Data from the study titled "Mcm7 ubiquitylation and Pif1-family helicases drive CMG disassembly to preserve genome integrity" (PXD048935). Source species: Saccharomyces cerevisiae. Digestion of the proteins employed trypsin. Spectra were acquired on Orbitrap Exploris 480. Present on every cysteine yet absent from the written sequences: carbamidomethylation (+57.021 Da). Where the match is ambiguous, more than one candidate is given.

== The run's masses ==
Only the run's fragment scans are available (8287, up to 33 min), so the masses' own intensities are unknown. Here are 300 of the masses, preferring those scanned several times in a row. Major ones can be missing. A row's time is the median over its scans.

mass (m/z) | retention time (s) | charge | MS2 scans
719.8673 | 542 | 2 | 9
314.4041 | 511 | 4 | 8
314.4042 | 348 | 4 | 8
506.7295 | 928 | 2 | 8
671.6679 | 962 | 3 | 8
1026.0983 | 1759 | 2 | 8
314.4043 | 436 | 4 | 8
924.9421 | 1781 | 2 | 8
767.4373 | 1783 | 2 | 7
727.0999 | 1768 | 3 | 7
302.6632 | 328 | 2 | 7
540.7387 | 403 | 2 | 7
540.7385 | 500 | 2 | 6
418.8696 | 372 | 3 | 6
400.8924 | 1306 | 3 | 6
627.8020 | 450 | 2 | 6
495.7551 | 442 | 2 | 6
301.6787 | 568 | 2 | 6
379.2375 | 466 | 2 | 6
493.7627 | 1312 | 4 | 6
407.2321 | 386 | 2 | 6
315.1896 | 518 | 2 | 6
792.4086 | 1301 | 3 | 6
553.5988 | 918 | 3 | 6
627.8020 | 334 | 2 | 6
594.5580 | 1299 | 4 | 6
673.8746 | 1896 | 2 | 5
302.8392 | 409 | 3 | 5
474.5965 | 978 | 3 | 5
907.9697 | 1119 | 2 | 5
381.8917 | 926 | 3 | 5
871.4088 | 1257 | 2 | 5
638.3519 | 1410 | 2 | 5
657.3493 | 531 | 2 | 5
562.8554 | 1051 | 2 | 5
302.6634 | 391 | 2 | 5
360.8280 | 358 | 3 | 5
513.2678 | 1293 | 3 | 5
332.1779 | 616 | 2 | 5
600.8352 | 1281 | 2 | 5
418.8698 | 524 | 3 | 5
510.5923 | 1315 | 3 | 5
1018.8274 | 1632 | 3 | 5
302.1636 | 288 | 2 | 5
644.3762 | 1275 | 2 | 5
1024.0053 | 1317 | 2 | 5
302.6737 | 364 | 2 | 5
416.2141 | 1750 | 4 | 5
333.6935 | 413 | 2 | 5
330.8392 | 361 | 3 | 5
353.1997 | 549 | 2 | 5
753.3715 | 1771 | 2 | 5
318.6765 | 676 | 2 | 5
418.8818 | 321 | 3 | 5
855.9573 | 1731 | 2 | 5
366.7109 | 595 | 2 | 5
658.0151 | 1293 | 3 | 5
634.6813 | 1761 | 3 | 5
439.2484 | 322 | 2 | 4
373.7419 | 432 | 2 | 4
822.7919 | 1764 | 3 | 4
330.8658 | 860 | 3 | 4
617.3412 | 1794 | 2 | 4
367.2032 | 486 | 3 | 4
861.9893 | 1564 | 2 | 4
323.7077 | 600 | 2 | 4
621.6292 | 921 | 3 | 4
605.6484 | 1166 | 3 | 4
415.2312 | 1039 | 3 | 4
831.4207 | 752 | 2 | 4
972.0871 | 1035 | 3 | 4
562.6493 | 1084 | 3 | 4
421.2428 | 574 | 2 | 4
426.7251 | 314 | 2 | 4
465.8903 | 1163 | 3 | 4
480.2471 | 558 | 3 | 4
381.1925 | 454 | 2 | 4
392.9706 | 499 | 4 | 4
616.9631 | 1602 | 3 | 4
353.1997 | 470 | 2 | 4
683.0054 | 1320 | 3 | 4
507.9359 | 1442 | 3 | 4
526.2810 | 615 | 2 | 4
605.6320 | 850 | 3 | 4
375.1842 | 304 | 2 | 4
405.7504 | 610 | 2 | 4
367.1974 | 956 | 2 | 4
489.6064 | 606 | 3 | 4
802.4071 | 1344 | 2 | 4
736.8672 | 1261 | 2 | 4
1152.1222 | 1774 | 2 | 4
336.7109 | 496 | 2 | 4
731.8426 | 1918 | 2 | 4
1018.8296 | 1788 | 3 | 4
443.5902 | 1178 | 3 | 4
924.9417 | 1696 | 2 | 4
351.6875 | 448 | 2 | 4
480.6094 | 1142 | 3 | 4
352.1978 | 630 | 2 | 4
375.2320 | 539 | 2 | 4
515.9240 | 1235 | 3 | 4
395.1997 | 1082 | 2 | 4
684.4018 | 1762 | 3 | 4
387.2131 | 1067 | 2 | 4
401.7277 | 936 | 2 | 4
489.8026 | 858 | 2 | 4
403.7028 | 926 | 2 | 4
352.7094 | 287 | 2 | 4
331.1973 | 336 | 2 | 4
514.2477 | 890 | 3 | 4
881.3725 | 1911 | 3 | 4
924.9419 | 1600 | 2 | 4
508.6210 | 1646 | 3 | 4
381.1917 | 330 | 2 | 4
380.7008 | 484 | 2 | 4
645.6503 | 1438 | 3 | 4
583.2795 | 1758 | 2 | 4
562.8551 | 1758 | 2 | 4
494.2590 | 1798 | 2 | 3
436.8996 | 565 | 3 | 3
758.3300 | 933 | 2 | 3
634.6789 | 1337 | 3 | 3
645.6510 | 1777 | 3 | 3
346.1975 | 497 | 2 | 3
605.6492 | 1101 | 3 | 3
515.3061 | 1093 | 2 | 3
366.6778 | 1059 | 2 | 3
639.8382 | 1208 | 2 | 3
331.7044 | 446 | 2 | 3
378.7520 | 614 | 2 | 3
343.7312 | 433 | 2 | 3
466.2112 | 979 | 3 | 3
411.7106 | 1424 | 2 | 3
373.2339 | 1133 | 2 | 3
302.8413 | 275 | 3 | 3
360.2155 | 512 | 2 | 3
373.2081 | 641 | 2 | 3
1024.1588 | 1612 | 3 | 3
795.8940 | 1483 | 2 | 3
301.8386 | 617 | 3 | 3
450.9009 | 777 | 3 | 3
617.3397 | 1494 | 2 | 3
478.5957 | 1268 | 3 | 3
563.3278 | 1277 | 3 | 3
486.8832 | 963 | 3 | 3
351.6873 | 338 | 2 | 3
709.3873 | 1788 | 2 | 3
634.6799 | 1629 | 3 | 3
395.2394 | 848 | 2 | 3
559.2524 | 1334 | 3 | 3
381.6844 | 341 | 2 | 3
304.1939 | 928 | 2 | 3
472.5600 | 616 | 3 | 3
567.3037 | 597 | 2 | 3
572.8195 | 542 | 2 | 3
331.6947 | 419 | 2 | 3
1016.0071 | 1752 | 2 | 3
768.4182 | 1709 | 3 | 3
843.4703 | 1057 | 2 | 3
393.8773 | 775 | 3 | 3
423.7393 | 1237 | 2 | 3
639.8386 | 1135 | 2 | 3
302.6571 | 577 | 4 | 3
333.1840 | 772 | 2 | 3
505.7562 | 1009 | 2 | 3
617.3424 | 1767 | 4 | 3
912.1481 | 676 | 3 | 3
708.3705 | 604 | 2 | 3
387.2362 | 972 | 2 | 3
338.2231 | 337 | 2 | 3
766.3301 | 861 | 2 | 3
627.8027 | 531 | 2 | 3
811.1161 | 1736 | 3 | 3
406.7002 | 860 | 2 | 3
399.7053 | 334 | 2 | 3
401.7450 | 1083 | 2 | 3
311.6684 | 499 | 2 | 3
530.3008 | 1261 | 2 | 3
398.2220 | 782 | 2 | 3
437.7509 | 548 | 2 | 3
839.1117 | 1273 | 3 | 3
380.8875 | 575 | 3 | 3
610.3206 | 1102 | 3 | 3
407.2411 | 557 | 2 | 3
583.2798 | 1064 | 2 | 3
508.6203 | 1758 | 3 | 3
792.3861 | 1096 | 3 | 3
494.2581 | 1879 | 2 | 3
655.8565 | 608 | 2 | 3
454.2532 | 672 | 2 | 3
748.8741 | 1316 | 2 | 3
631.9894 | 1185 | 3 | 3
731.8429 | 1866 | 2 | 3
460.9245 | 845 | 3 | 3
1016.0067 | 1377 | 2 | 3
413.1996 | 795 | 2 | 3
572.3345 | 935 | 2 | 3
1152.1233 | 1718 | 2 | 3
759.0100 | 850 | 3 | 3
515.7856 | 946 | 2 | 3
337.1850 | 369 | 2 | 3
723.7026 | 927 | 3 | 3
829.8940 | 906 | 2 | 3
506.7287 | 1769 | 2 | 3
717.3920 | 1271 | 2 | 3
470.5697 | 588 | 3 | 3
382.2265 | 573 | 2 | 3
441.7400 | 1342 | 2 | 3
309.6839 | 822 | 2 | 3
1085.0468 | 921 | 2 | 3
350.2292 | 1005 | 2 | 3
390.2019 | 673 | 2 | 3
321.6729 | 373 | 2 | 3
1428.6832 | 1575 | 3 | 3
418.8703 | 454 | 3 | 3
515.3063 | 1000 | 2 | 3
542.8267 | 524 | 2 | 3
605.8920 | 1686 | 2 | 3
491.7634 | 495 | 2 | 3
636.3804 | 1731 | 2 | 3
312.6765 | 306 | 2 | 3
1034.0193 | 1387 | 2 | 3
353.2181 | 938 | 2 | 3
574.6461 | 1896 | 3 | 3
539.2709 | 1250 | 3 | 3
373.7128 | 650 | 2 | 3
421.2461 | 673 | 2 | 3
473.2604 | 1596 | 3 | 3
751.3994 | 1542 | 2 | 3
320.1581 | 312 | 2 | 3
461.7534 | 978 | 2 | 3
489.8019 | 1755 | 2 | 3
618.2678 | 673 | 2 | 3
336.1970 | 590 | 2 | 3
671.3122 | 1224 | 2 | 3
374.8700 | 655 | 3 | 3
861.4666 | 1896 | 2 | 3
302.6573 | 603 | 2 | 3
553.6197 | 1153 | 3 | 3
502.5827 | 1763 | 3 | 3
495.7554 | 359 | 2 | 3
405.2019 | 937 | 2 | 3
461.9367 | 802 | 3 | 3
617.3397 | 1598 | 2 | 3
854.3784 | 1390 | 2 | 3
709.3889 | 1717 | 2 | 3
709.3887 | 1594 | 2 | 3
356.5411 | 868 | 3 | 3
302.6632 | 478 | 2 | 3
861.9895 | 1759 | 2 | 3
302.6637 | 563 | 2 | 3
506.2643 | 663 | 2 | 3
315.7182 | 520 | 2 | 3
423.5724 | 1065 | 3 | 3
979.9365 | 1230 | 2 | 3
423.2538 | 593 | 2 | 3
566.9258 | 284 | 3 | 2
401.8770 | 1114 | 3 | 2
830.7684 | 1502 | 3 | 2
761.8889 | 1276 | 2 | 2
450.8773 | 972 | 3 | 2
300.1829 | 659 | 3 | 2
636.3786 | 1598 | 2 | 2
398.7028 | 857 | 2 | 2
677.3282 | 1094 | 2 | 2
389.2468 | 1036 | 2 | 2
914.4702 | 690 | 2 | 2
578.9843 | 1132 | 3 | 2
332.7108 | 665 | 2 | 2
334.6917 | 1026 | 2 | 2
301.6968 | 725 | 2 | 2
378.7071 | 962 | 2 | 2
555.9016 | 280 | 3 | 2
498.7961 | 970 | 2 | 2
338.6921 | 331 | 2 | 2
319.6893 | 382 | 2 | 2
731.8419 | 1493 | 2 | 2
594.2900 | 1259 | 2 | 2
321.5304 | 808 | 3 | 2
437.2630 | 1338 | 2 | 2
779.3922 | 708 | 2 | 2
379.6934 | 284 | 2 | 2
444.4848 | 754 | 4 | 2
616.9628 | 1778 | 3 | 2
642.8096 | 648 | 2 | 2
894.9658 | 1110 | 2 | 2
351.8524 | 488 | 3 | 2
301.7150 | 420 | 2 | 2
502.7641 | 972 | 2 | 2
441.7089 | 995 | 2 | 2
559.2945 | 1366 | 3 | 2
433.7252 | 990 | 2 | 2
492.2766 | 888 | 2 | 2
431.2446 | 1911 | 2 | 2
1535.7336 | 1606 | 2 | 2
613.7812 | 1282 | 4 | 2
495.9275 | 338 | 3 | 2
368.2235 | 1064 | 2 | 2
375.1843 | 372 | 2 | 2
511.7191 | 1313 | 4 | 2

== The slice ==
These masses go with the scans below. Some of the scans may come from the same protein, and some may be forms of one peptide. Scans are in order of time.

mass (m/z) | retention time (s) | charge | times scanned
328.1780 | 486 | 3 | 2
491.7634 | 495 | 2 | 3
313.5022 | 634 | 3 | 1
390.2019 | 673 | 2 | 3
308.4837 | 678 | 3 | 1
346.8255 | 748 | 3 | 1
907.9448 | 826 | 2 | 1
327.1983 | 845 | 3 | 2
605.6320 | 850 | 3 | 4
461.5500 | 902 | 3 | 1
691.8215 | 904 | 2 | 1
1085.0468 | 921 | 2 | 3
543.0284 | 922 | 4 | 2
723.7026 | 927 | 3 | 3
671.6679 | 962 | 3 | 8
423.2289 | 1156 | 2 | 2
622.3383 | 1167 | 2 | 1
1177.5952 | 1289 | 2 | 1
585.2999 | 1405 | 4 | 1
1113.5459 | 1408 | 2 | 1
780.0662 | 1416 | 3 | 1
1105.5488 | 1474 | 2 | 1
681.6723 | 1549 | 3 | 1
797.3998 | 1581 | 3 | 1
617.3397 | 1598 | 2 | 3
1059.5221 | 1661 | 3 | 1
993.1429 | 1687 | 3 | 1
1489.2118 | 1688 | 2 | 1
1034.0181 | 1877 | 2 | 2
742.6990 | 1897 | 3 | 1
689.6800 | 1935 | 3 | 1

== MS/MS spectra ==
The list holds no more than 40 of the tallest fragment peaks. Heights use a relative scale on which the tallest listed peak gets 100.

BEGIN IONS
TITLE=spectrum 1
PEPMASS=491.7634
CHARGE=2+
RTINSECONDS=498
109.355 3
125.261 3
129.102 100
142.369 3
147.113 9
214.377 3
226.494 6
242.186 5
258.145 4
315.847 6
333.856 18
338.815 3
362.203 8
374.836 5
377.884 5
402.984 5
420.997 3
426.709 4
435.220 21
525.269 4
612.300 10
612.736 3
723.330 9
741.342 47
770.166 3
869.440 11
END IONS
Rank 1: LKESYSQK
Confidence: very strong, 99%
Other contenders: none
Source protein: Cell division control protein 53 (CDC53, Q12018)
Peak labels: 129.102 y1-H2O | 147.113 y1 | 242.186 b2 | 258.145 y2-NH3 | 362.203 y3 | 426.709 y7-NH3++ | 435.220 y7++ | 525.269 y4 | 612.300 y5 | 723.330 y6-H2O | 741.342 y6 | 869.440 y7

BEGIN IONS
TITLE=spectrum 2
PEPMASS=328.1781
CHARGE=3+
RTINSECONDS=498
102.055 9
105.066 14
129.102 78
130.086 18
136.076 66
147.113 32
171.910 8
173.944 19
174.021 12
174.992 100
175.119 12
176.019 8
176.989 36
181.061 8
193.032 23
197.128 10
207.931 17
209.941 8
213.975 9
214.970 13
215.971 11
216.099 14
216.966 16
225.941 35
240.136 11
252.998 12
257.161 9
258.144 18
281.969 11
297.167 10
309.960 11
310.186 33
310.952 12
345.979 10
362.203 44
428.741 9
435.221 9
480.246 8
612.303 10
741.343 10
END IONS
Same neutral mass as scan 1, at another charge and at about the same time. The peaks in common include that scan's y1, y3, y5, y6 and y7++.
Rank 1: LKESYSQK
Confidence: very strong, 99%
Other contenders: none
Source protein: Cell division control protein 53 (CDC53, Q12018)
Peak labels: 102.055 imm(E) | 129.102 y1-H2O | 130.086 y1-NH3 | 136.076 imm(Y) | 147.113 y1 | 257.161 y2-H2O | 258.144 y2-NH3 | 362.203 y3 | 435.221 y7++ | 612.303 y5 | 741.343 y6

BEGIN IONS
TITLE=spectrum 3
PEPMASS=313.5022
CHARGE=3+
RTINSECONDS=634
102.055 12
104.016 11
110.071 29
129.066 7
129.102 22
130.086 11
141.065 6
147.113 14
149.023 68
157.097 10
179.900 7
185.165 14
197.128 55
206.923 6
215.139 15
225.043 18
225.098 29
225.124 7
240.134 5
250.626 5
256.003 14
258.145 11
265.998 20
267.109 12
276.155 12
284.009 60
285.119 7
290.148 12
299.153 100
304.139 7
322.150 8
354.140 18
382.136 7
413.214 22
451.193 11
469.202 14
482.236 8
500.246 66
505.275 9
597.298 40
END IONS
Rank 1: ELVPSHEK
Confidence: very strong, 99%
Other contenders: none
Source protein: Cell division control protein 53 (CDC53, Q12018)
Peak labels: 102.055 a1 | 110.071 imm(H) | 129.102 y1-H2O | 130.086 y1-NH3 | 147.113 y1 | 197.128 int(VP) | 215.139 a2 | 225.098 int(SH) | 225.124 b2-H2O | 250.626 y4++ | 258.145 y2-H2O | 267.109 int(HE) | 276.155 y2 | 290.148 y5-H2O++ | 299.153 y5++ | 304.139 int(PSH-H2O) | 322.150 int(PSH) | 354.140 int(SHE) | 413.214 y3 | 451.193 int(PSHE) | 482.236 y4-H2O | 500.246 y4 | 597.298 y5

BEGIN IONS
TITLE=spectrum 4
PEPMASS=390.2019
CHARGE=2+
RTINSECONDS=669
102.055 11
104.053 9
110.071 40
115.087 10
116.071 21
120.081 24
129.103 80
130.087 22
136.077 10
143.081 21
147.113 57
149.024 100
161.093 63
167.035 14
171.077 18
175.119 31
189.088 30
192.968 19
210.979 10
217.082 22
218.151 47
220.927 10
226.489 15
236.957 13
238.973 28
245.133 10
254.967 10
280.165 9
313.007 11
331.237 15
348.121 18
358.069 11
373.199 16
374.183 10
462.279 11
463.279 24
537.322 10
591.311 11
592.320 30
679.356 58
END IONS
Rank 1: TSEMLAK
Confidence: very strong, 99%
Other contenders: none
Source protein: Cell division control protein 53 (CDC53, Q12018)
Peak labels: 102.055 imm(E) | 104.053 imm(M) | 129.103 y1-H2O | 130.087 y1-NH3 | 147.113 y1 | 161.093 a2 | 171.077 b2-H2O | 189.088 b2 | 218.151 y2 | 331.237 y3 | 462.279 y4 | 591.311 y5

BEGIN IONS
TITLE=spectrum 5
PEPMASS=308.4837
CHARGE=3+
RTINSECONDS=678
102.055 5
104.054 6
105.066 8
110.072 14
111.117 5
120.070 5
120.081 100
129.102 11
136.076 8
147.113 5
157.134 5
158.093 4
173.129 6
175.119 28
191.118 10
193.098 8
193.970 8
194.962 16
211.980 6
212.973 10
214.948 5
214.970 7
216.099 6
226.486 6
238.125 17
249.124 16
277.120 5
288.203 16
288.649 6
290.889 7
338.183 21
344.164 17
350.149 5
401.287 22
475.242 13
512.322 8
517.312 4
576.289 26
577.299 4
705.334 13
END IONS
Rank 1: AFETHYR
Confidence: very strong, 99%
Other contenders: none
Source protein: Cell division control protein 53 (CDC53, Q12018)
Peak labels: 102.055 imm(E) | 110.072 imm(H) | 120.081 imm(F) | 136.076 imm(Y) | 158.093 y1-NH3 | 175.119 y1 | 191.118 a2 | 238.125 y3++ | 249.124 int(FE-CO) | 277.120 int(FE) | 288.649 y4++ | 338.183 y2 | 344.164 y5-H2O++ | 475.242 y3 | 576.289 y4 | 705.334 y5

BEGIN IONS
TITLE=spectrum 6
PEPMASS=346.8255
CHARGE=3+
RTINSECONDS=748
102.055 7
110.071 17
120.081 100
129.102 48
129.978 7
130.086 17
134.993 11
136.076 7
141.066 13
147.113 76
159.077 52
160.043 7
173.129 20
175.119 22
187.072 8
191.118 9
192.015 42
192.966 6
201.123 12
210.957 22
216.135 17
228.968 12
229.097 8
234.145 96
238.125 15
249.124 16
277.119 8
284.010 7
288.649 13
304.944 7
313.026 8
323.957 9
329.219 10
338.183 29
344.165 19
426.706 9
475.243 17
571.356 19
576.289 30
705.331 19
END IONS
Against scan 5, the neutral mass is about 115.03 Da heavier. The peaks in common include scan 5's y1, y2, y3, y3++, y4, y4++ and y5.
Rank 1: DAFETHYR
Confidence: very strong, 99%
Other contenders: none
Source protein: Cell division control protein 53 (CDC53, Q12018)
Peak labels: 102.055 imm(E) | 110.071 imm(H) | 120.081 imm(F) | 136.076 imm(Y) | 159.077 a2 | 175.119 y1 | 187.072 b2 | 238.125 y3++ | 249.124 int(FE-CO) | 277.119 int(FE) | 288.649 y4++ | 338.183 y2 | 344.165 y5-H2O++ | 426.706 y6++ | 475.243 y3 | 576.289 y4 | 705.331 y5

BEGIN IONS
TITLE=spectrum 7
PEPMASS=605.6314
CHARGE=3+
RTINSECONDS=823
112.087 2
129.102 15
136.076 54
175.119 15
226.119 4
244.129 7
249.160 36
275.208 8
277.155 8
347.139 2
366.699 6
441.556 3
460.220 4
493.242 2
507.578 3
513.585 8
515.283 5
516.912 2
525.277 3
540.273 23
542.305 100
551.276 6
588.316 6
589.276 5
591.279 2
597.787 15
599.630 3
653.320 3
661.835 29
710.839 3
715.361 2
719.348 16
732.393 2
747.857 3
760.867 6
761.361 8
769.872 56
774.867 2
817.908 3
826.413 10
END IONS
Rank 1: YLTDKDAFETHYRR
Confidence: very strong, 99%
Other contenders: none
Source protein: Cell division control protein 53 (CDC53, Q12018)
Peak labels: 112.087 imm(R-NH3) | 136.076 imm(Y) | 175.119 y1 | 244.129 int(DK) | 249.160 a2 | 277.155 b2 | 366.699 y5++ | 513.585 y12+++ | 540.273 y8++ | 551.276 y13+++ | 589.276 y9-NH3++ | 597.787 y9++ | 599.630 parent-H2O+++ | 653.320 y10-NH3++ | 661.835 y10++ | 710.839 y11-NH3++ | 715.361 y5-NH3 | 719.348 y11++ | 732.393 y5 | 760.867 y12-H2O++ | 761.361 y12-NH3++ | 769.872 y12++ | 817.908 y13-NH3++ | 826.413 y13++

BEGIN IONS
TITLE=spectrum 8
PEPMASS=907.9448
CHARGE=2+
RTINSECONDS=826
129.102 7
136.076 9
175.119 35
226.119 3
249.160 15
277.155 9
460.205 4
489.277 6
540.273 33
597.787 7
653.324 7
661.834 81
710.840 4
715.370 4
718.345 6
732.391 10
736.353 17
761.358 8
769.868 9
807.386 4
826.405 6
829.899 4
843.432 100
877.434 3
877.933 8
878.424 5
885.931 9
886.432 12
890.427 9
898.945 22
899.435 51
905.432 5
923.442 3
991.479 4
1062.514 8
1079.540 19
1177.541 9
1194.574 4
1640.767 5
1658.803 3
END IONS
The same neutral mass as scan 7, in a different charge state and at about the same time. The peaks in common include scan 7's b2, y1, y5, y8++, y9++, y10++ and y12++.
Rank 1: YLTDKDAFETHYRR
Confidence: very strong, 99%
Other contenders: none
Source protein: Cell division control protein 53 (CDC53, Q12018)
Peak labels: 136.076 imm(Y) | 175.119 y1 | 249.160 a2 | 277.155 b2 | 460.205 int(TDKD) | 540.273 y8++ | 597.787 y9++ | 653.324 y10-NH3++ | 661.834 y10++ | 710.840 y11-NH3++ | 715.370 y5-NH3 | 718.345 b6-H2O | 732.391 y5 | 736.353 b6 | 761.358 y12-NH3++ | 769.868 y12++ | 807.386 b7 | 898.945 parent-H2O++ | 899.435 parent-NH3++ | 991.479 y7-NH3 | 1062.514 y8-NH3 | 1079.540 y8 | 1177.541 y9-NH3 | 1194.574 y9 | 1640.767 b13

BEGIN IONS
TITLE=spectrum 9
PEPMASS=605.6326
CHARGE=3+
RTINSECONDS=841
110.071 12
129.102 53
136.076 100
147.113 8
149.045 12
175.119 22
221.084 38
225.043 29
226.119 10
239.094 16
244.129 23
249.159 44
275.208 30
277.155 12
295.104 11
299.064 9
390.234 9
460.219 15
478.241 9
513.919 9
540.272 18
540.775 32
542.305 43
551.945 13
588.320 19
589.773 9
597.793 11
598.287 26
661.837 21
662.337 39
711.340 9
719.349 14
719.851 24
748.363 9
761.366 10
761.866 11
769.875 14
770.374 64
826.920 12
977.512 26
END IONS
Same neutral mass as scan 8, in a different charge state and at about the same time. The peaks in common include scan 8's b2, y1, y8++, y9++, y10++ and y12++.
Rank 1: YLTDKDAFETHYRR
Confidence: strong, 90%
Other contenders: none
Source protein: Cell division control protein 53 (CDC53, Q12018)
Peak labels: 110.071 imm(H) | 136.076 imm(Y) | 175.119 y1 | 249.159 a2 | 277.155 b2 | 540.272 y8++ | 597.793 y9++ | 661.837 y10++ | 719.349 y11++ | 761.366 y12-NH3++ | 761.866 y12-NH3++ M+1 | 769.875 y12++

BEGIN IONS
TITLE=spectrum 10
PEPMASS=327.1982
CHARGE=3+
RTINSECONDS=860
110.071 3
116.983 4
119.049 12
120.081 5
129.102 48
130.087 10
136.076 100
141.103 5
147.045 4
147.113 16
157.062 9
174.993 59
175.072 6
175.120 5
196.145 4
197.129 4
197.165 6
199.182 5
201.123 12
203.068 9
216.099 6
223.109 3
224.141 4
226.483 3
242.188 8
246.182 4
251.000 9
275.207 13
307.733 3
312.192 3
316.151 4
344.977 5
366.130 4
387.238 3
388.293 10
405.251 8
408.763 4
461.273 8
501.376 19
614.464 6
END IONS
Rank 1: YSDILLKK
Confidence: very strong, 99%
Other contenders: none
Source protein: Cell division control protein 53 (CDC53, Q12018)
Peak labels: 129.102 y1-H2O | 130.087 y1-NH3 | 136.076 imm(Y) | 147.113 y1 | 175.072 int(SD-CO) | 203.068 int(SD) | 223.109 a2 | 242.188 int(LK) | 275.207 y2 | 307.733 y5++ | 316.151 int(SDI) | 366.130 b3 | 388.293 y3 | 408.763 y7++ | 501.376 y4 | 614.464 y5

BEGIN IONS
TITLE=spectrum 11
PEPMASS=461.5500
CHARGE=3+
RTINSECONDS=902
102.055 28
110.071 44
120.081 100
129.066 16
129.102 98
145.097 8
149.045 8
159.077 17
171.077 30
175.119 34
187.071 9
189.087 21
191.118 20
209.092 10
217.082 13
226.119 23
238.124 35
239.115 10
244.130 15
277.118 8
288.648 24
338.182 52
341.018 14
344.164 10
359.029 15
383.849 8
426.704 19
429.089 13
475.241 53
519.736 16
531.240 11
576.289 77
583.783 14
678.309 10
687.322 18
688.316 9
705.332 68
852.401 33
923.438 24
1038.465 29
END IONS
Against scan 6, this peptide measures about 344.17 Da heavier. The peaks in common include that scan's y1, y2, y3, y3++, y4, y4++, y5 and y6++. Moved by the same mass: that scan's b2 to 531.240 (b5 here).
Rank 1: TDKDAFETHYR
Confidence: very strong, 99%
Other contenders: none
Source protein: Cell division control protein 53 (CDC53, Q12018)
Peak labels: 102.055 imm(E) | 110.071 imm(H) | 120.081 imm(F) | 159.077 int(DA-CO) | 175.119 y1 | 187.071 int(DA) | 189.087 a2 | 217.082 b2 | 238.124 y3++ | 239.115 int(TH) | 244.130 int(DK) | 277.118 int(FE) | 288.648 y4++ | 338.182 y2 | 344.164 y5-H2O++ | 426.704 y6++ | 475.241 y3 | 519.736 y8++ | 531.240 b5 | 576.289 y4 | 583.783 y9++ | 678.309 b6 | 687.322 y5-H2O | 705.332 y5 | 852.401 y6 | 923.438 y7 | 1038.465 y8

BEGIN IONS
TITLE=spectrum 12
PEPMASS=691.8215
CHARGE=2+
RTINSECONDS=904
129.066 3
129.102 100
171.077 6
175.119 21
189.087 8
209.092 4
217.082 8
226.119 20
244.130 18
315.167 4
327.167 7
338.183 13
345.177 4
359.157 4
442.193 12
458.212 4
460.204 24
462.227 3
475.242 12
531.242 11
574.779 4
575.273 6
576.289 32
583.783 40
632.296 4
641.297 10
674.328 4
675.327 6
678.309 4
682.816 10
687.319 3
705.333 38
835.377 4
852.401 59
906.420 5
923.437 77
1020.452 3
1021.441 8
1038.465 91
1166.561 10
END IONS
The same neutral mass as scan 11, in a different charge state and at about the same time. Recurring here: scan 11's y2, y3, y4, y5, y6, y7, y8 and y9++.
Rank 1: TDKDAFETHYR
Confidence: very strong, 99%
Other contenders: none
Source protein: Cell division control protein 53 (CDC53, Q12018)
Peak labels: 175.119 y1 | 189.087 a2 | 217.082 b2 | 244.130 int(DK) | 315.167 int(KDA) | 327.167 b3-H2O | 338.183 y2 | 345.177 b3 | 359.157 int(DKD) | 442.193 b4-H2O | 458.212 y3-NH3 | 460.204 b4 | 462.227 y7++ | 475.242 y3 | 531.242 b5 | 574.779 y9-H2O++ | 575.273 y9-NH3++ | 576.289 y4 | 583.783 y9++ | 632.296 y10-H2O++ | 641.297 y10++ | 678.309 b6 | 682.816 parent-H2O++ | 687.319 y5-H2O | 705.333 y5 | 835.377 y6-NH3 | 852.401 y6 | 906.420 y7-NH3 | 923.437 y7 | 1020.452 y8-H2O | 1021.441 y8-NH3 | 1038.465 y8 | 1166.561 y9

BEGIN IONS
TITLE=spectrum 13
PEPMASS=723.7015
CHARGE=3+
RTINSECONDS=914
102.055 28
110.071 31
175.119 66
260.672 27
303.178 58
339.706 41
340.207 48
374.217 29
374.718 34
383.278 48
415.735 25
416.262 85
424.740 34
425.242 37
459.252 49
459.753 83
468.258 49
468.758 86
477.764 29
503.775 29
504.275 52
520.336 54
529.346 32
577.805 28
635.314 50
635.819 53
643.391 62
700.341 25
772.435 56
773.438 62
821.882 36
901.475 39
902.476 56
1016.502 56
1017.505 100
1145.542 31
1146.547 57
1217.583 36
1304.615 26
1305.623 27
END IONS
Rank 1: RLIHGTSTSAEDEENIIQR
Confidence: very strong, 99%
Other contenders: none
Source protein: Cell division control protein 53 (CDC53, Q12018)
Peak labels: 102.055 imm(E) | 110.071 imm(H) | 175.119 y1 | 260.672 b4++ | 303.178 y2 | 339.706 b6++ | 374.217 b7-H2O++ | 383.278 b3 | 416.262 y3 | 424.740 b8-H2O++ | 425.242 b8-H2O++ M+1 | 468.258 b9-H2O++ | 503.775 b10-H2O++ | 520.336 b4 | 529.346 y4 | 643.391 y5 | 772.435 y6 | 901.475 y7 | 1016.502 y8 | 1145.542 y9

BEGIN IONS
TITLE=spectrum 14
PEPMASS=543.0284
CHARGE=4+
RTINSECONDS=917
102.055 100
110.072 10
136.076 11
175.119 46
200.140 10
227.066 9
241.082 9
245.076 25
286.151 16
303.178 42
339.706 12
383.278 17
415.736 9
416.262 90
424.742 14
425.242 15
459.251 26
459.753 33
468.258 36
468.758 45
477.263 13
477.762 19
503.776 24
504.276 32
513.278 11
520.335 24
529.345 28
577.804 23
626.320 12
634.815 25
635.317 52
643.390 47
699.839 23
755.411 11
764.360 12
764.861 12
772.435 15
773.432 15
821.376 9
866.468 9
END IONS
The same neutral mass as scan 13, in a different charge state and at about the same time. The peaks in common include that scan's b4, b6++, y1, y2, y3, y4, y5 and y6.
Rank 1: RLIHGTSTSAEDEENIIQR
Confidence: very strong, 99%
Other contenders: none
Source protein: Cell division control protein 53 (CDC53, Q12018)
Peak labels: 102.055 imm(E) | 110.072 imm(H) | 175.119 y1 | 227.066 int(ED-H2O) | 245.076 int(ED) | 286.151 y2-NH3 | 303.178 y2 | 339.706 b6++ | 383.278 b3 | 416.262 y3 | 424.742 b8-H2O++ | 468.258 b9-H2O++ | 477.263 b9++ | 503.776 b10-H2O++ | 520.335 b4 | 529.345 y4 | 634.815 b12++ | 643.390 y5 | 755.411 y6-NH3 | 772.435 y6

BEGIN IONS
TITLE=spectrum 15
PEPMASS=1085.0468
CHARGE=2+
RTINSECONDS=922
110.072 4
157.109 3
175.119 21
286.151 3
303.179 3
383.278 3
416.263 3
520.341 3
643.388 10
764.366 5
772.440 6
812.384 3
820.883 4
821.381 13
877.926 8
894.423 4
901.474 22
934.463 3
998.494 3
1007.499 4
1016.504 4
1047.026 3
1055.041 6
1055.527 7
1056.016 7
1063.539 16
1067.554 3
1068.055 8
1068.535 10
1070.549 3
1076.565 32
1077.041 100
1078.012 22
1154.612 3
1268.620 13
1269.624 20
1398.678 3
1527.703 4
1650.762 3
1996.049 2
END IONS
The same neutral mass as scan 13, at another charge and at about the same time. Recurring here: scan 13's b4, y1, y2, y3, y5, y6, y7 and y8.
Rank 1: RLIHGTSTSAEDEENIIQR
Confidence: very strong, 99%
Other contenders: none
Source protein: Cell division control protein 53 (CDC53, Q12018)
Peak labels: 110.072 imm(H) | 157.109 y1-H2O | 175.119 y1 | 286.151 y2-NH3 | 303.179 y2 | 383.278 b3 | 416.263 y3 | 520.341 b4 | 643.388 y5 | 772.440 y6 | 820.883 b15++ | 901.474 y7 | 998.494 y8-H2O | 1016.504 y8 | 1268.620 b12 | 1269.624 b12 M+1

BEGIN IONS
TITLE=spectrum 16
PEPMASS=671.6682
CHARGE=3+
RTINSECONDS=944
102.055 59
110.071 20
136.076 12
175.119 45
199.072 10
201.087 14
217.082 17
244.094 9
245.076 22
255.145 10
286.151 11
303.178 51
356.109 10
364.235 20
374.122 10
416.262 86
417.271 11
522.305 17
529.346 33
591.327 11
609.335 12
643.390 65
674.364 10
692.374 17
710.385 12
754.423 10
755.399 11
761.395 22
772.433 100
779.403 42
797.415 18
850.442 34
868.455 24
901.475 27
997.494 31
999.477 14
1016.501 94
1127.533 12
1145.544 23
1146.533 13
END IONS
Compared with scan 15, this peptide measures about 156.10 Da lighter. Recurring here: that scan's y1, y2, y3, y5, y6, y7 and y8. Moved by the same mass: scan 15's b4 to 364.235 (b3 here).
Rank 1: LIHGTSTSAEDEENIIQR
Confidence: very strong, 99%
Other contenders: none
Source protein: Cell division control protein 53 (CDC53, Q12018)
Peak labels: 102.055 imm(E) | 110.071 imm(H) | 175.119 y1 | 201.087 int(AE) | 217.082 int(ED-CO) | 244.094 int(EN) | 245.076 int(ED) | 286.151 y2-NH3 | 303.178 y2 | 356.109 int(EDE-H2O) | 364.235 b3 | 374.122 int(EDE) | 416.262 y3 | 522.305 b5 | 529.346 y4 | 591.327 b6-H2O | 609.335 b6 | 643.390 y5 | 692.374 b7-H2O | 710.385 b7 | 754.423 y6-H2O | 755.399 y6-NH3 | 772.433 y6 | 779.403 b8-H2O | 797.415 b8 | 850.442 b9-H2O | 868.455 b9 | 901.475 y7 | 997.494 b10 | 999.477 y8-NH3 | 1016.501 y8 | 1127.533 y9-H2O | 1145.544 y9

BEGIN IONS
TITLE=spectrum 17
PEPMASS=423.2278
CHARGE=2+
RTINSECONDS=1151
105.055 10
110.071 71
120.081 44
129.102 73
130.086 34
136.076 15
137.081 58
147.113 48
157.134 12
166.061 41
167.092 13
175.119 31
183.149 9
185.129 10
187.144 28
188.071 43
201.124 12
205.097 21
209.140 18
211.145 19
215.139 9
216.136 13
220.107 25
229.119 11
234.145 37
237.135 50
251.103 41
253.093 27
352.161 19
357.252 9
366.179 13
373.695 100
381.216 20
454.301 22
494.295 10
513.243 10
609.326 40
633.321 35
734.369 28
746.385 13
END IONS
Rank 1: VHDIFSK
Confidence: very strong, 99%
Other contenders: none
Source protein: Cell division control protein 53 (CDC53, Q12018)
Peak labels: 110.071 imm(H) | 120.081 imm(F) | 129.102 y1-H2O | 130.086 y1-NH3 | 147.113 y1 | 201.124 int(DI-CO) | 209.140 a2 | 216.136 y2-H2O | 229.119 int(DI) | 234.145 y2 | 237.135 b2 | 253.093 int(HD) | 352.161 b3 | 366.179 int(HDI) | 373.695 y6++ | 381.216 y3 | 494.295 y4 | 513.243 int(HDIF) | 609.326 y5 | 746.385 y6

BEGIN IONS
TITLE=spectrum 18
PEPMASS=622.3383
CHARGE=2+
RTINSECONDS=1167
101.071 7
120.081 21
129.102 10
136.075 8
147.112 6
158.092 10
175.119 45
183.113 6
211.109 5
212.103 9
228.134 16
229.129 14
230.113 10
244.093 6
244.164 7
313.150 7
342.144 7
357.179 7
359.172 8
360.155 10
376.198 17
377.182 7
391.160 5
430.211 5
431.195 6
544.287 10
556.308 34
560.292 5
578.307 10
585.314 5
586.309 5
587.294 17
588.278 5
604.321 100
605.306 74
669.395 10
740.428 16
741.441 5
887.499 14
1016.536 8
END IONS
Rank 1: INEFALPAGSPK
Confidence: very strong, 99%
Other contenders: none
Source protein: Cell division control protein 53 (CDC53, Q12018)
Peak labels: 120.081 imm(F) | 129.102 y1-H2O | 147.112 y1 | 211.109 b2-NH3 | 228.134 b2 | 244.164 y2 | 313.150 int(PAGS) | 357.179 b3 | 391.160 int(NEF) | 556.308 y6 | 669.395 y7 | 740.428 y8 | 887.499 y9 | 1016.536 y10

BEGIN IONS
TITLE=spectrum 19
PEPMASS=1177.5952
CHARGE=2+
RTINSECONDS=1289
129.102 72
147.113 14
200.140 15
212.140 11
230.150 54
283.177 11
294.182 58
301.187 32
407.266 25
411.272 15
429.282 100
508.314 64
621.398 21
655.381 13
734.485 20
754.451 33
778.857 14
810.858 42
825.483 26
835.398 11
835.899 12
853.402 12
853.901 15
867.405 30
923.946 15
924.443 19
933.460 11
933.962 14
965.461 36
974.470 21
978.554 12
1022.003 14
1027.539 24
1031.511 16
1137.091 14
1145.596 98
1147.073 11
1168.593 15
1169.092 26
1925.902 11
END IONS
Rank 1: KATKPEVASDM(+15.99)SDEDIITIFK
Confidence: very strong, 99%
Other contenders: none
Source protein: Cell division control protein 53 (CDC53, Q12018)
Peak labels: 129.102 y1-H2O | 147.113 y1 | 200.140 b2 | 212.140 int(TK-H2O) | 230.150 int(TK) | 283.177 b3-H2O | 294.182 y2 | 301.187 b3 | 407.266 y3 | 411.272 b4-H2O | 429.282 b4 | 508.314 y4 | 621.398 y5 | 655.381 b6 | 734.485 y6 | 754.451 b7 | 810.858 b15++ | 825.483 b8 | 867.405 b16++ | 923.946 b17++ | 924.443 b17++ M+1 | 965.461 b18-H2O++ | 974.470 b18++ | 978.554 y8 | 1022.003 b19-H2O++ | 1027.539 b10 | 1145.596 parent-CH4SO++ | 1168.593 parent-H2O++ | 1169.092 parent-NH3++ | 1925.902 y17

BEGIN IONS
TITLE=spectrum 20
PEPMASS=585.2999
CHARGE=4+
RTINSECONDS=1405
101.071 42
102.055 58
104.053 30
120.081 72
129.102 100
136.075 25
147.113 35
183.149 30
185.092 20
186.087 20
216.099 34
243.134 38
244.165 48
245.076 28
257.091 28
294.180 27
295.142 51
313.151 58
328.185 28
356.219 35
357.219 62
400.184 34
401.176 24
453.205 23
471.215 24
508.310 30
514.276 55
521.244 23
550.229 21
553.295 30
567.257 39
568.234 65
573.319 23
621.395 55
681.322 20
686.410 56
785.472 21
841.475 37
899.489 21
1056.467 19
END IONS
Against scan 19, this peptide measures about 16.01 Da lighter. The peaks in common include that scan's y1, y2, y4 and y5.
Rank 1: KATKPEVASDMSDEDIITIFK
Confidence: strong, 90%
Other contenders: none
Source protein: Cell division control protein 53 (CDC53, Q12018)
Peak labels: 102.055 imm(E) | 104.053 imm(M) | 120.081 imm(F) | 129.102 y1-H2O | 147.113 y1 | 294.180 y2 | 508.310 y4 | 514.276 b10++ | 621.395 y5

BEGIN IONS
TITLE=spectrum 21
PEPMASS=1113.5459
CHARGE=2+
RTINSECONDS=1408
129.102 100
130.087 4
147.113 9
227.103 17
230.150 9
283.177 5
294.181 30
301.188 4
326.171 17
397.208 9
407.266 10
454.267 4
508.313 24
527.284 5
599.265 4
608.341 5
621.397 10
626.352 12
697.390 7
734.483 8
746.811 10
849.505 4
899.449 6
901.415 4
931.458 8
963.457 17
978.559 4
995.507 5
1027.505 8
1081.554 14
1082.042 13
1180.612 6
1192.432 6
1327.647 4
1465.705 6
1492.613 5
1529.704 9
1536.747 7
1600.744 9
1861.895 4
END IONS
Relative to scan 19, the neutral mass is about 128.10 Da lighter. Recurring here: scan 19's y1, y2, y3, y4, y5, y6 and y8. Moved by the same mass: scan 19's b4 to 301.188 (b3 here), b6 to 527.284 (b5 here), b7 to 626.352 (b6 here), b8 to 697.390 (b7 here), b10 to 899.449 (b9 here).
Rank 1: ATKPEVASDM(+15.99)SDEDIITIFK
Confidence: very strong, 99%
Other contenders: none
Source protein: Cell division control protein 53 (CDC53, Q12018)
Peak labels: 129.102 y1-H2O | 130.087 y1-NH3 | 147.113 y1 | 227.103 int(PE) | 230.150 int(TK) | 283.177 b3-H2O | 294.181 y2 | 301.188 b3 | 326.171 int(PEV) | 397.208 int(PEVA) | 407.266 y3 | 454.267 int(KPEV) | 508.313 y4 | 527.284 b5 | 599.265 int(PEVASD) | 608.341 b6-H2O | 621.397 y5 | 626.352 b6 | 697.390 b7 | 734.483 y6 | 746.811 b14++ | 849.505 y7 | 899.449 b9 | 901.415 b17-H2O++ | 931.458 y17-CH4SO++ | 963.457 y17++ | 978.559 y8 | 995.507 y18-CH4SO++ | 1027.505 y18++ | 1081.554 parent-CH4SO++ | 1180.612 y10 | 1327.647 y11 | 1465.705 y13-CH4SO | 1492.613 b14 | 1529.704 y13 | 1536.747 y14-CH4SO | 1600.744 y14

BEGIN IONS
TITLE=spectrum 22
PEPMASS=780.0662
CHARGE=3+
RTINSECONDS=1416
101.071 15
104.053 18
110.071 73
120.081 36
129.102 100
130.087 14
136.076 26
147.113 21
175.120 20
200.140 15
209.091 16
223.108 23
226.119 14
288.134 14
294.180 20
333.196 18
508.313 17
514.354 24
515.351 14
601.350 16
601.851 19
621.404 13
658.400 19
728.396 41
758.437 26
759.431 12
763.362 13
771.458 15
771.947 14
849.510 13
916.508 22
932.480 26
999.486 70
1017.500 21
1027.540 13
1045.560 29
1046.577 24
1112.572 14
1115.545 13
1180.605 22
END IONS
Same neutral mass as scan 20, in a different charge state and at about the same time. Recurring here: scan 20's y1, y2, y4 and y5.
Rank 1: KATKPEVASDMSDEDIITIFK
Confidence: strong, 90%
Other contenders: none
Source protein: Cell division control protein 53 (CDC53, Q12018)
Peak labels: 104.053 imm(M) | 120.081 imm(F) | 129.102 y1-H2O | 130.087 y1-NH3 | 147.113 y1 | 200.140 b2 | 294.180 y2 | 508.313 y4 | 621.404 y5 | 849.510 y7 | 1027.540 b10 | 1180.605 y10

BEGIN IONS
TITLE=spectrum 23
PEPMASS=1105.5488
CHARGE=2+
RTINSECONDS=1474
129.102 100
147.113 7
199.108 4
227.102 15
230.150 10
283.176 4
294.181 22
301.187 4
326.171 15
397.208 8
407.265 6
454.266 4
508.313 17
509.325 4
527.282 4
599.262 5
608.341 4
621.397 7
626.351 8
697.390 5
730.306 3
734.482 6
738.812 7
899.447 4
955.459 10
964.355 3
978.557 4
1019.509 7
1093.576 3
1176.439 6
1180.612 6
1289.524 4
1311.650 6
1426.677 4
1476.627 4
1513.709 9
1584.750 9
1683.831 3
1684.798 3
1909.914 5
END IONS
Compared with scan 21, this peptide measures about 15.99 Da lighter. The peaks in common include scan 21's y1, y2, y3, y4, y5, y6, y8 and y10. Shifted by that mass, divided by the ion's charge: scan 21's b14 to 1476.627, b14++ to 738.812, y11 to 1311.650, y13 to 1513.709, y14 to 1584.750.
Rank 1: ATKPEVASDMSDEDIITIFK
Confidence: very strong, 99%
Other contenders: none
Source protein: Cell division control protein 53 (CDC53, Q12018)
Peak labels: 129.102 y1-H2O | 147.113 y1 | 199.108 int(PE-CO) | 227.102 int(PE) | 230.150 int(TK) | 283.176 b3-H2O | 294.181 y2 | 301.187 b3 | 326.171 int(PEV) | 397.208 int(PEVA) | 407.265 y3 | 454.266 int(KPEV) | 508.313 y4 | 527.282 b5 | 608.341 b6-H2O | 621.397 y5 | 626.351 b6 | 697.390 b7 | 734.482 y6 | 738.812 b14++ | 899.447 b9 | 955.459 y17++ | 978.557 y8 | 1019.509 y18++ | 1093.576 y9 | 1180.612 y10 | 1311.650 y11 | 1426.677 y12 | 1476.627 b14 | 1513.709 y13 | 1584.750 y14 | 1909.914 y17

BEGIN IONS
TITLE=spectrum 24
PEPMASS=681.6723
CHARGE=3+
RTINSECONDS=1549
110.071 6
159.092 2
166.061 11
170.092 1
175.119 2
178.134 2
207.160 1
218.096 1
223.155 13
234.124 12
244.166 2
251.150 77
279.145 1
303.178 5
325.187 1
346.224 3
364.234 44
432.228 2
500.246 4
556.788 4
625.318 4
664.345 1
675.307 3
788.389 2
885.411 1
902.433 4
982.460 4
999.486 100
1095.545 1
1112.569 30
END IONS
Rank 1: NMWPFSYQEVEFKLPK
Confidence: very weak, 30%
Other contenders: none
Source protein: Cell division control protein 53 (CDC53, Q12018), if the peptide is right
Peak labels: 159.092 imm(W) | 218.096 a2 | 244.166 y2

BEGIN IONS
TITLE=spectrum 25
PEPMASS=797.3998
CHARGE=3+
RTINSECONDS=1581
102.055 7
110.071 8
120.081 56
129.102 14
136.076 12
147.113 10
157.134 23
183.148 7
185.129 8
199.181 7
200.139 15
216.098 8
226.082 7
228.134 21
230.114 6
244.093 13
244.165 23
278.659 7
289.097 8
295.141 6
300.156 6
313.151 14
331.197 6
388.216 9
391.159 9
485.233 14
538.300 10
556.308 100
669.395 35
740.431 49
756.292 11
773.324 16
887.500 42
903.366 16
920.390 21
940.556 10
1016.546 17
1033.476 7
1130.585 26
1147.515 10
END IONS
Compared with scan 18, the neutral mass is about 1146.52 Da heavier. Recurring here: scan 18's y1, y2, y6, y7, y8, y9 and y10.
Rank 1: ALDNACGAFININEFALPAGSPK
Confidence: very strong, 99%
Other contenders: none
Source protein: Cell division control protein 53 (CDC53, Q12018)
Peak labels: 102.055 imm(E) | 120.081 imm(F) | 129.102 y1-H2O | 147.113 y1 | 157.134 a2 | 185.129 b2 | 200.139 int(IN-CO) | 216.098 int(AGS) | 226.082 int(NE-H2O) | 228.134 int(IN) | 244.093 int(NE) | 244.165 y2 | 278.659 y6++ | 289.097 int(ACG) | 300.156 b3 | 313.151 int(PAGS) | 331.197 y3 | 388.216 y4 | 391.159 int(NEF) | 485.233 b5 | 538.300 y6-H2O | 556.308 y6 | 669.395 y7 | 740.431 y8 | 756.292 b8-NH3 | 773.324 b8 | 887.500 y9 | 903.366 b9-NH3 | 920.390 b9 | 1016.546 y10 | 1033.476 b10 | 1130.585 y11 | 1147.515 b11

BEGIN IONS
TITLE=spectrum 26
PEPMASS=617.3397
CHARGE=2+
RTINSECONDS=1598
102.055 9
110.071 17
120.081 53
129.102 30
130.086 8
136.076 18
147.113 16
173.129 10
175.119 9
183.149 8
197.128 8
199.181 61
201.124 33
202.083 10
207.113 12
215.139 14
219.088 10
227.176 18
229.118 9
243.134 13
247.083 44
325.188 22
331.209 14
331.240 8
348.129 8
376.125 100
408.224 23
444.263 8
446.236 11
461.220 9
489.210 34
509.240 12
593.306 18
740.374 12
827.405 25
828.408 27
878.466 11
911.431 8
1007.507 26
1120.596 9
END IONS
Rank 1: ILEDDFAVALK
Confidence: very strong, 99%
Other contenders: none
Source protein: Cell division control protein 53 (CDC53, Q12018)
Peak labels: 102.055 imm(E) | 120.081 imm(F) | 129.102 y1-H2O | 130.086 y1-NH3 | 147.113 y1 | 199.181 a2 | 227.176 b2 | 331.240 y3 | 878.466 y8 | 1007.507 y9 | 1120.596 y10
Probably mixed in: NSEQYSITVSFFDVGR/3 at m/z 616.96, with 175.119 y1 | 202.083 b2 | 331.209 y3 | 446.236 y4 | 593.306 y5 | 740.374 y6 | 827.405 y7

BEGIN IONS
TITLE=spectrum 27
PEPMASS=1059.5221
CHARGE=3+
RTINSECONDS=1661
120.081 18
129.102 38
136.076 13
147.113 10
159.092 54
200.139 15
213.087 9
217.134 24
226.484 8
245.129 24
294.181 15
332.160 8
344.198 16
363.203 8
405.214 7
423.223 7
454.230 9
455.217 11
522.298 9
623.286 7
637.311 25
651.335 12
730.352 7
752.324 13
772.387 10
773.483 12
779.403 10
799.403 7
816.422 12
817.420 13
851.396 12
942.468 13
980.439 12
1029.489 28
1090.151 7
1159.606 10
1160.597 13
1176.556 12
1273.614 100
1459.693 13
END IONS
Rank 1: AKYPDLQPFVLAENMWPFSYQEVEFK
Confidence: very strong, 99%
Other contenders: none
Source protein: Cell division control protein 53 (CDC53, Q12018)
Peak labels: 120.081 imm(F) | 129.102 y1-H2O | 136.076 imm(Y) | 147.113 y1 | 159.092 imm(W) | 200.139 b2 | 213.087 int(PD) | 217.134 int(PF-CO) | 245.129 int(PF) | 294.181 y2 | 332.160 int(PFS) | 344.198 int(PFV) | 363.203 b3 | 405.214 y3-H2O | 423.223 y3 | 454.230 int(PDLQ) | 522.298 y4 | 623.286 int(PFSYQ) | 637.311 y10++ | 651.335 y5 | 730.352 y11++ | 752.324 int(PFSYQE) | 779.403 y6 | 799.403 b7-NH3 | 816.422 b7 | 942.468 y7 | 1029.489 y8 | 1159.606 b10 | 1176.556 y9 | 1273.614 y10 | 1459.693 y11

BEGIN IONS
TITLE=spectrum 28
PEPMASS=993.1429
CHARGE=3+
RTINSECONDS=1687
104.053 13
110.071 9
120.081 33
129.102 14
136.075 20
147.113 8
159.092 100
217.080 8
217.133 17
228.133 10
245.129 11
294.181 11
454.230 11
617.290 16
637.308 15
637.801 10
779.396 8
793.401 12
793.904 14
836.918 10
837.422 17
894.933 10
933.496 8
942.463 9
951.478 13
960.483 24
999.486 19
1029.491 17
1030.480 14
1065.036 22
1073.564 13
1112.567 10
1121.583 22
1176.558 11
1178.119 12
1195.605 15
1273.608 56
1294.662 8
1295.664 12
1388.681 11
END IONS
Relative to scan 27, the neutral mass is about 199.14 Da lighter. Shared peaks include that scan's y1, y2, y6, y7, y8, y9, y10 and y10++. Shifted by that mass: scan 27's b7 to 617.290 (b5 here), b10 to 960.483 (b8 here).
Rank 1: YPDLQPFVLAENMWPFSYQEVEFK
Confidence: strong, 90%
Other contenders: none
Source protein: Cell division control protein 53 (CDC53, Q12018)
Peak labels: 104.053 imm(M) | 120.081 imm(F) | 129.102 y1-H2O | 136.075 imm(Y) | 147.113 y1 | 159.092 imm(W) | 217.133 int(PF-CO) | 245.129 int(PF) | 294.181 y2 | 454.230 int(PDLQ) | 617.290 b5 | 637.308 y10++ | 779.396 y6 | 942.463 y7 | 960.483 b8 | 1029.491 y8 | 1073.564 b9 | 1176.558 y9 | 1273.608 y10

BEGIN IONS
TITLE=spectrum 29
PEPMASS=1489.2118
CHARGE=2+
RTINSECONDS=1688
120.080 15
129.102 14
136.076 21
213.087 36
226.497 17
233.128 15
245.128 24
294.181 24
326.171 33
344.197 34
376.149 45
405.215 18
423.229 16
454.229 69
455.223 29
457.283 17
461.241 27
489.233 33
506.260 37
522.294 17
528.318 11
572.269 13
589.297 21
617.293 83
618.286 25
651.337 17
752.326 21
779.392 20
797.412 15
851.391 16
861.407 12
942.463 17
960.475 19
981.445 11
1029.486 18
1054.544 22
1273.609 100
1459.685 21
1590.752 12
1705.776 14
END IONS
The same neutral mass as scan 28, at another charge and at about the same time. Shared peaks include that scan's b5, b8, y2, y6, y7, y8 and y10.
Rank 1: YPDLQPFVLAENMWPFSYQEVEFK
Confidence: very strong, 99%
Other contenders: none
Source protein: Cell division control protein 53 (CDC53, Q12018)
Peak labels: 120.080 imm(F) | 129.102 y1-H2O | 136.076 imm(Y) | 213.087 int(PD) | 233.128 a2 | 245.128 int(PF) | 294.181 y2 | 326.171 int(PDL) | 344.197 int(PFV) | 376.149 b3 | 405.215 y3-H2O | 423.229 y3 | 454.229 int(PDLQ) | 457.283 int(PFVL) | 461.241 a4 | 489.233 b4 | 522.294 y4 | 528.318 int(PFVLA) | 589.297 a5 | 617.293 b5 | 651.337 y5 | 752.326 int(PFSYQE) | 779.392 y6 | 861.407 b7 | 942.463 y7 | 960.475 b8 | 1029.486 y8 | 1273.609 y10 | 1459.685 y11 | 1590.752 y12

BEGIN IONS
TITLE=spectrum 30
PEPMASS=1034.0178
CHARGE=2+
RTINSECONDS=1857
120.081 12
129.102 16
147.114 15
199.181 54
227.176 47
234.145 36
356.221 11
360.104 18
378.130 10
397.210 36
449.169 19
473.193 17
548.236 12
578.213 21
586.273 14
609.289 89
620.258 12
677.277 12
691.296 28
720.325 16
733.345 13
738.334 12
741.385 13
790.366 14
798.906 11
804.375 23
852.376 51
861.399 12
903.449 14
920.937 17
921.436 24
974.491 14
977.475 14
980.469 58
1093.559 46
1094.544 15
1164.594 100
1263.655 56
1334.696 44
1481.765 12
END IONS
Compared with scan 26, the neutral mass is about 833.36 Da heavier. The peaks in common include that scan's b2 and y1. Shifted by that mass: that scan's y3 to 1164.594 (y10 here).
Rank 1: ILEDDFAVALKNEPDYSK
Confidence: very strong, 99%
Other contenders: none
Source protein: Cell division control protein 53 (CDC53, Q12018)
Peak labels: 120.081 imm(F) | 129.102 y1-H2O | 147.114 y1 | 199.181 a2 | 227.176 b2 | 234.145 y2 | 356.221 b3 | 360.104 int(EDD) | 378.130 int(DDF) | 397.210 y3 | 449.169 int(DDFA) | 586.273 b5 | 609.289 y5 | 720.325 y6-H2O | 733.345 b6 | 738.334 y6 | 741.385 y13++ | 798.906 y14++ | 804.375 b7 | 852.376 y7 | 903.449 b8 | 920.937 y16++ | 921.436 y16++ M+1 | 974.491 b9 | 977.475 y17++ | 980.469 y8 | 1093.559 y9 | 1164.594 y10 | 1263.655 y11 | 1334.696 y12 | 1481.765 y13

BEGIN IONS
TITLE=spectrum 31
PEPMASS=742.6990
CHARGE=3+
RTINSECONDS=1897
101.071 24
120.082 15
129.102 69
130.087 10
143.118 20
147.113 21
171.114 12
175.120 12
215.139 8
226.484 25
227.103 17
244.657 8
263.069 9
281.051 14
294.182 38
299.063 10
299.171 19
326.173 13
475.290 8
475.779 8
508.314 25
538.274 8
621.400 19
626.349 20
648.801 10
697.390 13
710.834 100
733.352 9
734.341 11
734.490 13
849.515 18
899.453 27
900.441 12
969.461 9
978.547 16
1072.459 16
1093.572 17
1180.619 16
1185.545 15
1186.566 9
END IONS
The same neutral mass as scan 21, at another charge, but 8 min later. Shared peaks include scan 21's y1, y2, y4, y5, y6, y7, y8 and y10.
Rank 1: ATKPEVASDM(+15.99)SDEDIITIFK
Confidence: very strong, 99%
Other contenders: none
Source protein: Cell division control protein 53 (CDC53, Q12018)
Peak labels: 120.082 imm(F) | 129.102 y1-H2O | 130.087 y1-NH3 | 147.113 y1 | 294.182 y2 | 326.173 int(PEV) | 475.290 int(ITIF) | 508.314 y4 | 621.400 y5 | 626.349 b6 | 697.390 b7 | 734.490 y6 | 849.515 y7 | 899.453 b9 | 978.547 y8 | 1093.572 y9 | 1180.619 y10

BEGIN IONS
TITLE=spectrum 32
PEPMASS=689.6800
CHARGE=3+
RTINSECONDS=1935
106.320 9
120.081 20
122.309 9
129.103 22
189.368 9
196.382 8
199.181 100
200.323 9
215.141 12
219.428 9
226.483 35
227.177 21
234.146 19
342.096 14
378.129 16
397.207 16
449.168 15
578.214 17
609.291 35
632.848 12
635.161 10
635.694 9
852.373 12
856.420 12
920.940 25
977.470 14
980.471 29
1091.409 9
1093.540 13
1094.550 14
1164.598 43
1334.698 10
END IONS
The same neutral mass as scan 30, at another charge. Shared peaks include that scan's y5, y7, y8, y9, y10, y12, y16++ and y17++.
Rank 1: ILEDDFAVALKNEPDYSK
Confidence: very strong, 99%
Other contenders: none
Source protein: Cell division control protein 53 (CDC53, Q12018)
Peak labels: 120.081 imm(F) | 129.103 y1-H2O | 199.181 a2 | 227.177 b2 | 234.146 y2 | 378.129 int(DDF) | 397.207 y3 | 449.168 int(DDFA) | 609.291 y5 | 852.373 y7 | 856.420 y15++ | 920.940 y16++ | 977.470 y17++ | 980.471 y8 | 1093.540 y9 | 1094.550 y9 M+1 | 1164.598 y10 | 1334.698 y12

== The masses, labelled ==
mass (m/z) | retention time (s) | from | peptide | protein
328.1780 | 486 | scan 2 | LKESYSQK | CDC53
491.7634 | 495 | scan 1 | LKESYSQK | CDC53
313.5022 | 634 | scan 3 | ELVPSHEK | CDC53
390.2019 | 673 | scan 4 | TSEMLAK | CDC53
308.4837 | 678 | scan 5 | AFETHYR | CDC53
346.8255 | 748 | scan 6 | DAFETHYR | CDC53
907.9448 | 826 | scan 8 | YLTDKDAFETHYRR | CDC53
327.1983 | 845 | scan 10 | YSDILLKK | CDC53
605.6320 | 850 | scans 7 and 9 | YLTDKDAFETHYRR | CDC53
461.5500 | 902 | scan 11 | TDKDAFETHYR | CDC53
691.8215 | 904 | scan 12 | TDKDAFETHYR | CDC53
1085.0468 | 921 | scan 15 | RLIHGTSTSAEDEENIIQR | CDC53
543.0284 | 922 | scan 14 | RLIHGTSTSAEDEENIIQR | CDC53
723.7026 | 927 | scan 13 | RLIHGTSTSAEDEENIIQR | CDC53
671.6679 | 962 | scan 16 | LIHGTSTSAEDEENIIQR | CDC53
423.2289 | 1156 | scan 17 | VHDIFSK | CDC53
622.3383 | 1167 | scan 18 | INEFALPAGSPK | CDC53
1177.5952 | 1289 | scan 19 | KATKPEVASDM(+15.99)SDEDIITIFK | CDC53
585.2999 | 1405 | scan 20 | KATKPEVASDMSDEDIITIFK | CDC53
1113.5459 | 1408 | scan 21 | ATKPEVASDM(+15.99)SDEDIITIFK | CDC53
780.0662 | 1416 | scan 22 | KATKPEVASDMSDEDIITIFK | CDC53
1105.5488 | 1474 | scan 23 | ATKPEVASDMSDEDIITIFK | CDC53
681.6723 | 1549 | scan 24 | NMWPFSYQEVEFKLPK (only a guess) | CDC53, if the peptide is right
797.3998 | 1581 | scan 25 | ALDNACGAFININEFALPAGSPK | CDC53
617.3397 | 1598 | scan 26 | ILEDDFAVALK | CDC53
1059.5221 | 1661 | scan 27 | AKYPDLQPFVLAENMWPFSYQEVEFK | CDC53
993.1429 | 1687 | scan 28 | YPDLQPFVLAENMWPFSYQEVEFK | CDC53
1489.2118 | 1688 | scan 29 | YPDLQPFVLAENMWPFSYQEVEFK | CDC53
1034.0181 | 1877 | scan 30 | ILEDDFAVALKNEPDYSK | CDC53
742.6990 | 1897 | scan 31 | ATKPEVASDM(+15.99)SDEDIITIFK | CDC53
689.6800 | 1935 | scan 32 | ILEDDFAVALKNEPDYSK | CDC53

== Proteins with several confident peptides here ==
- Scans 1, 2, 3, 4, 5, 6, 7, 8, 9, 10, 11, 12, 13, 14, 15, 16, 17, 18, 19, 20, 21, 22, 23, 25, 26, 27, 28, 29, 30, 31 and 32: 19 peptides of Cell division control protein 53 (CDC53, Q12018). These scans cover residues 386-392, 407-429, 435-483, 488-506, 531-574 and 578-593 of its 815 residues. Scan 24 may belong here too.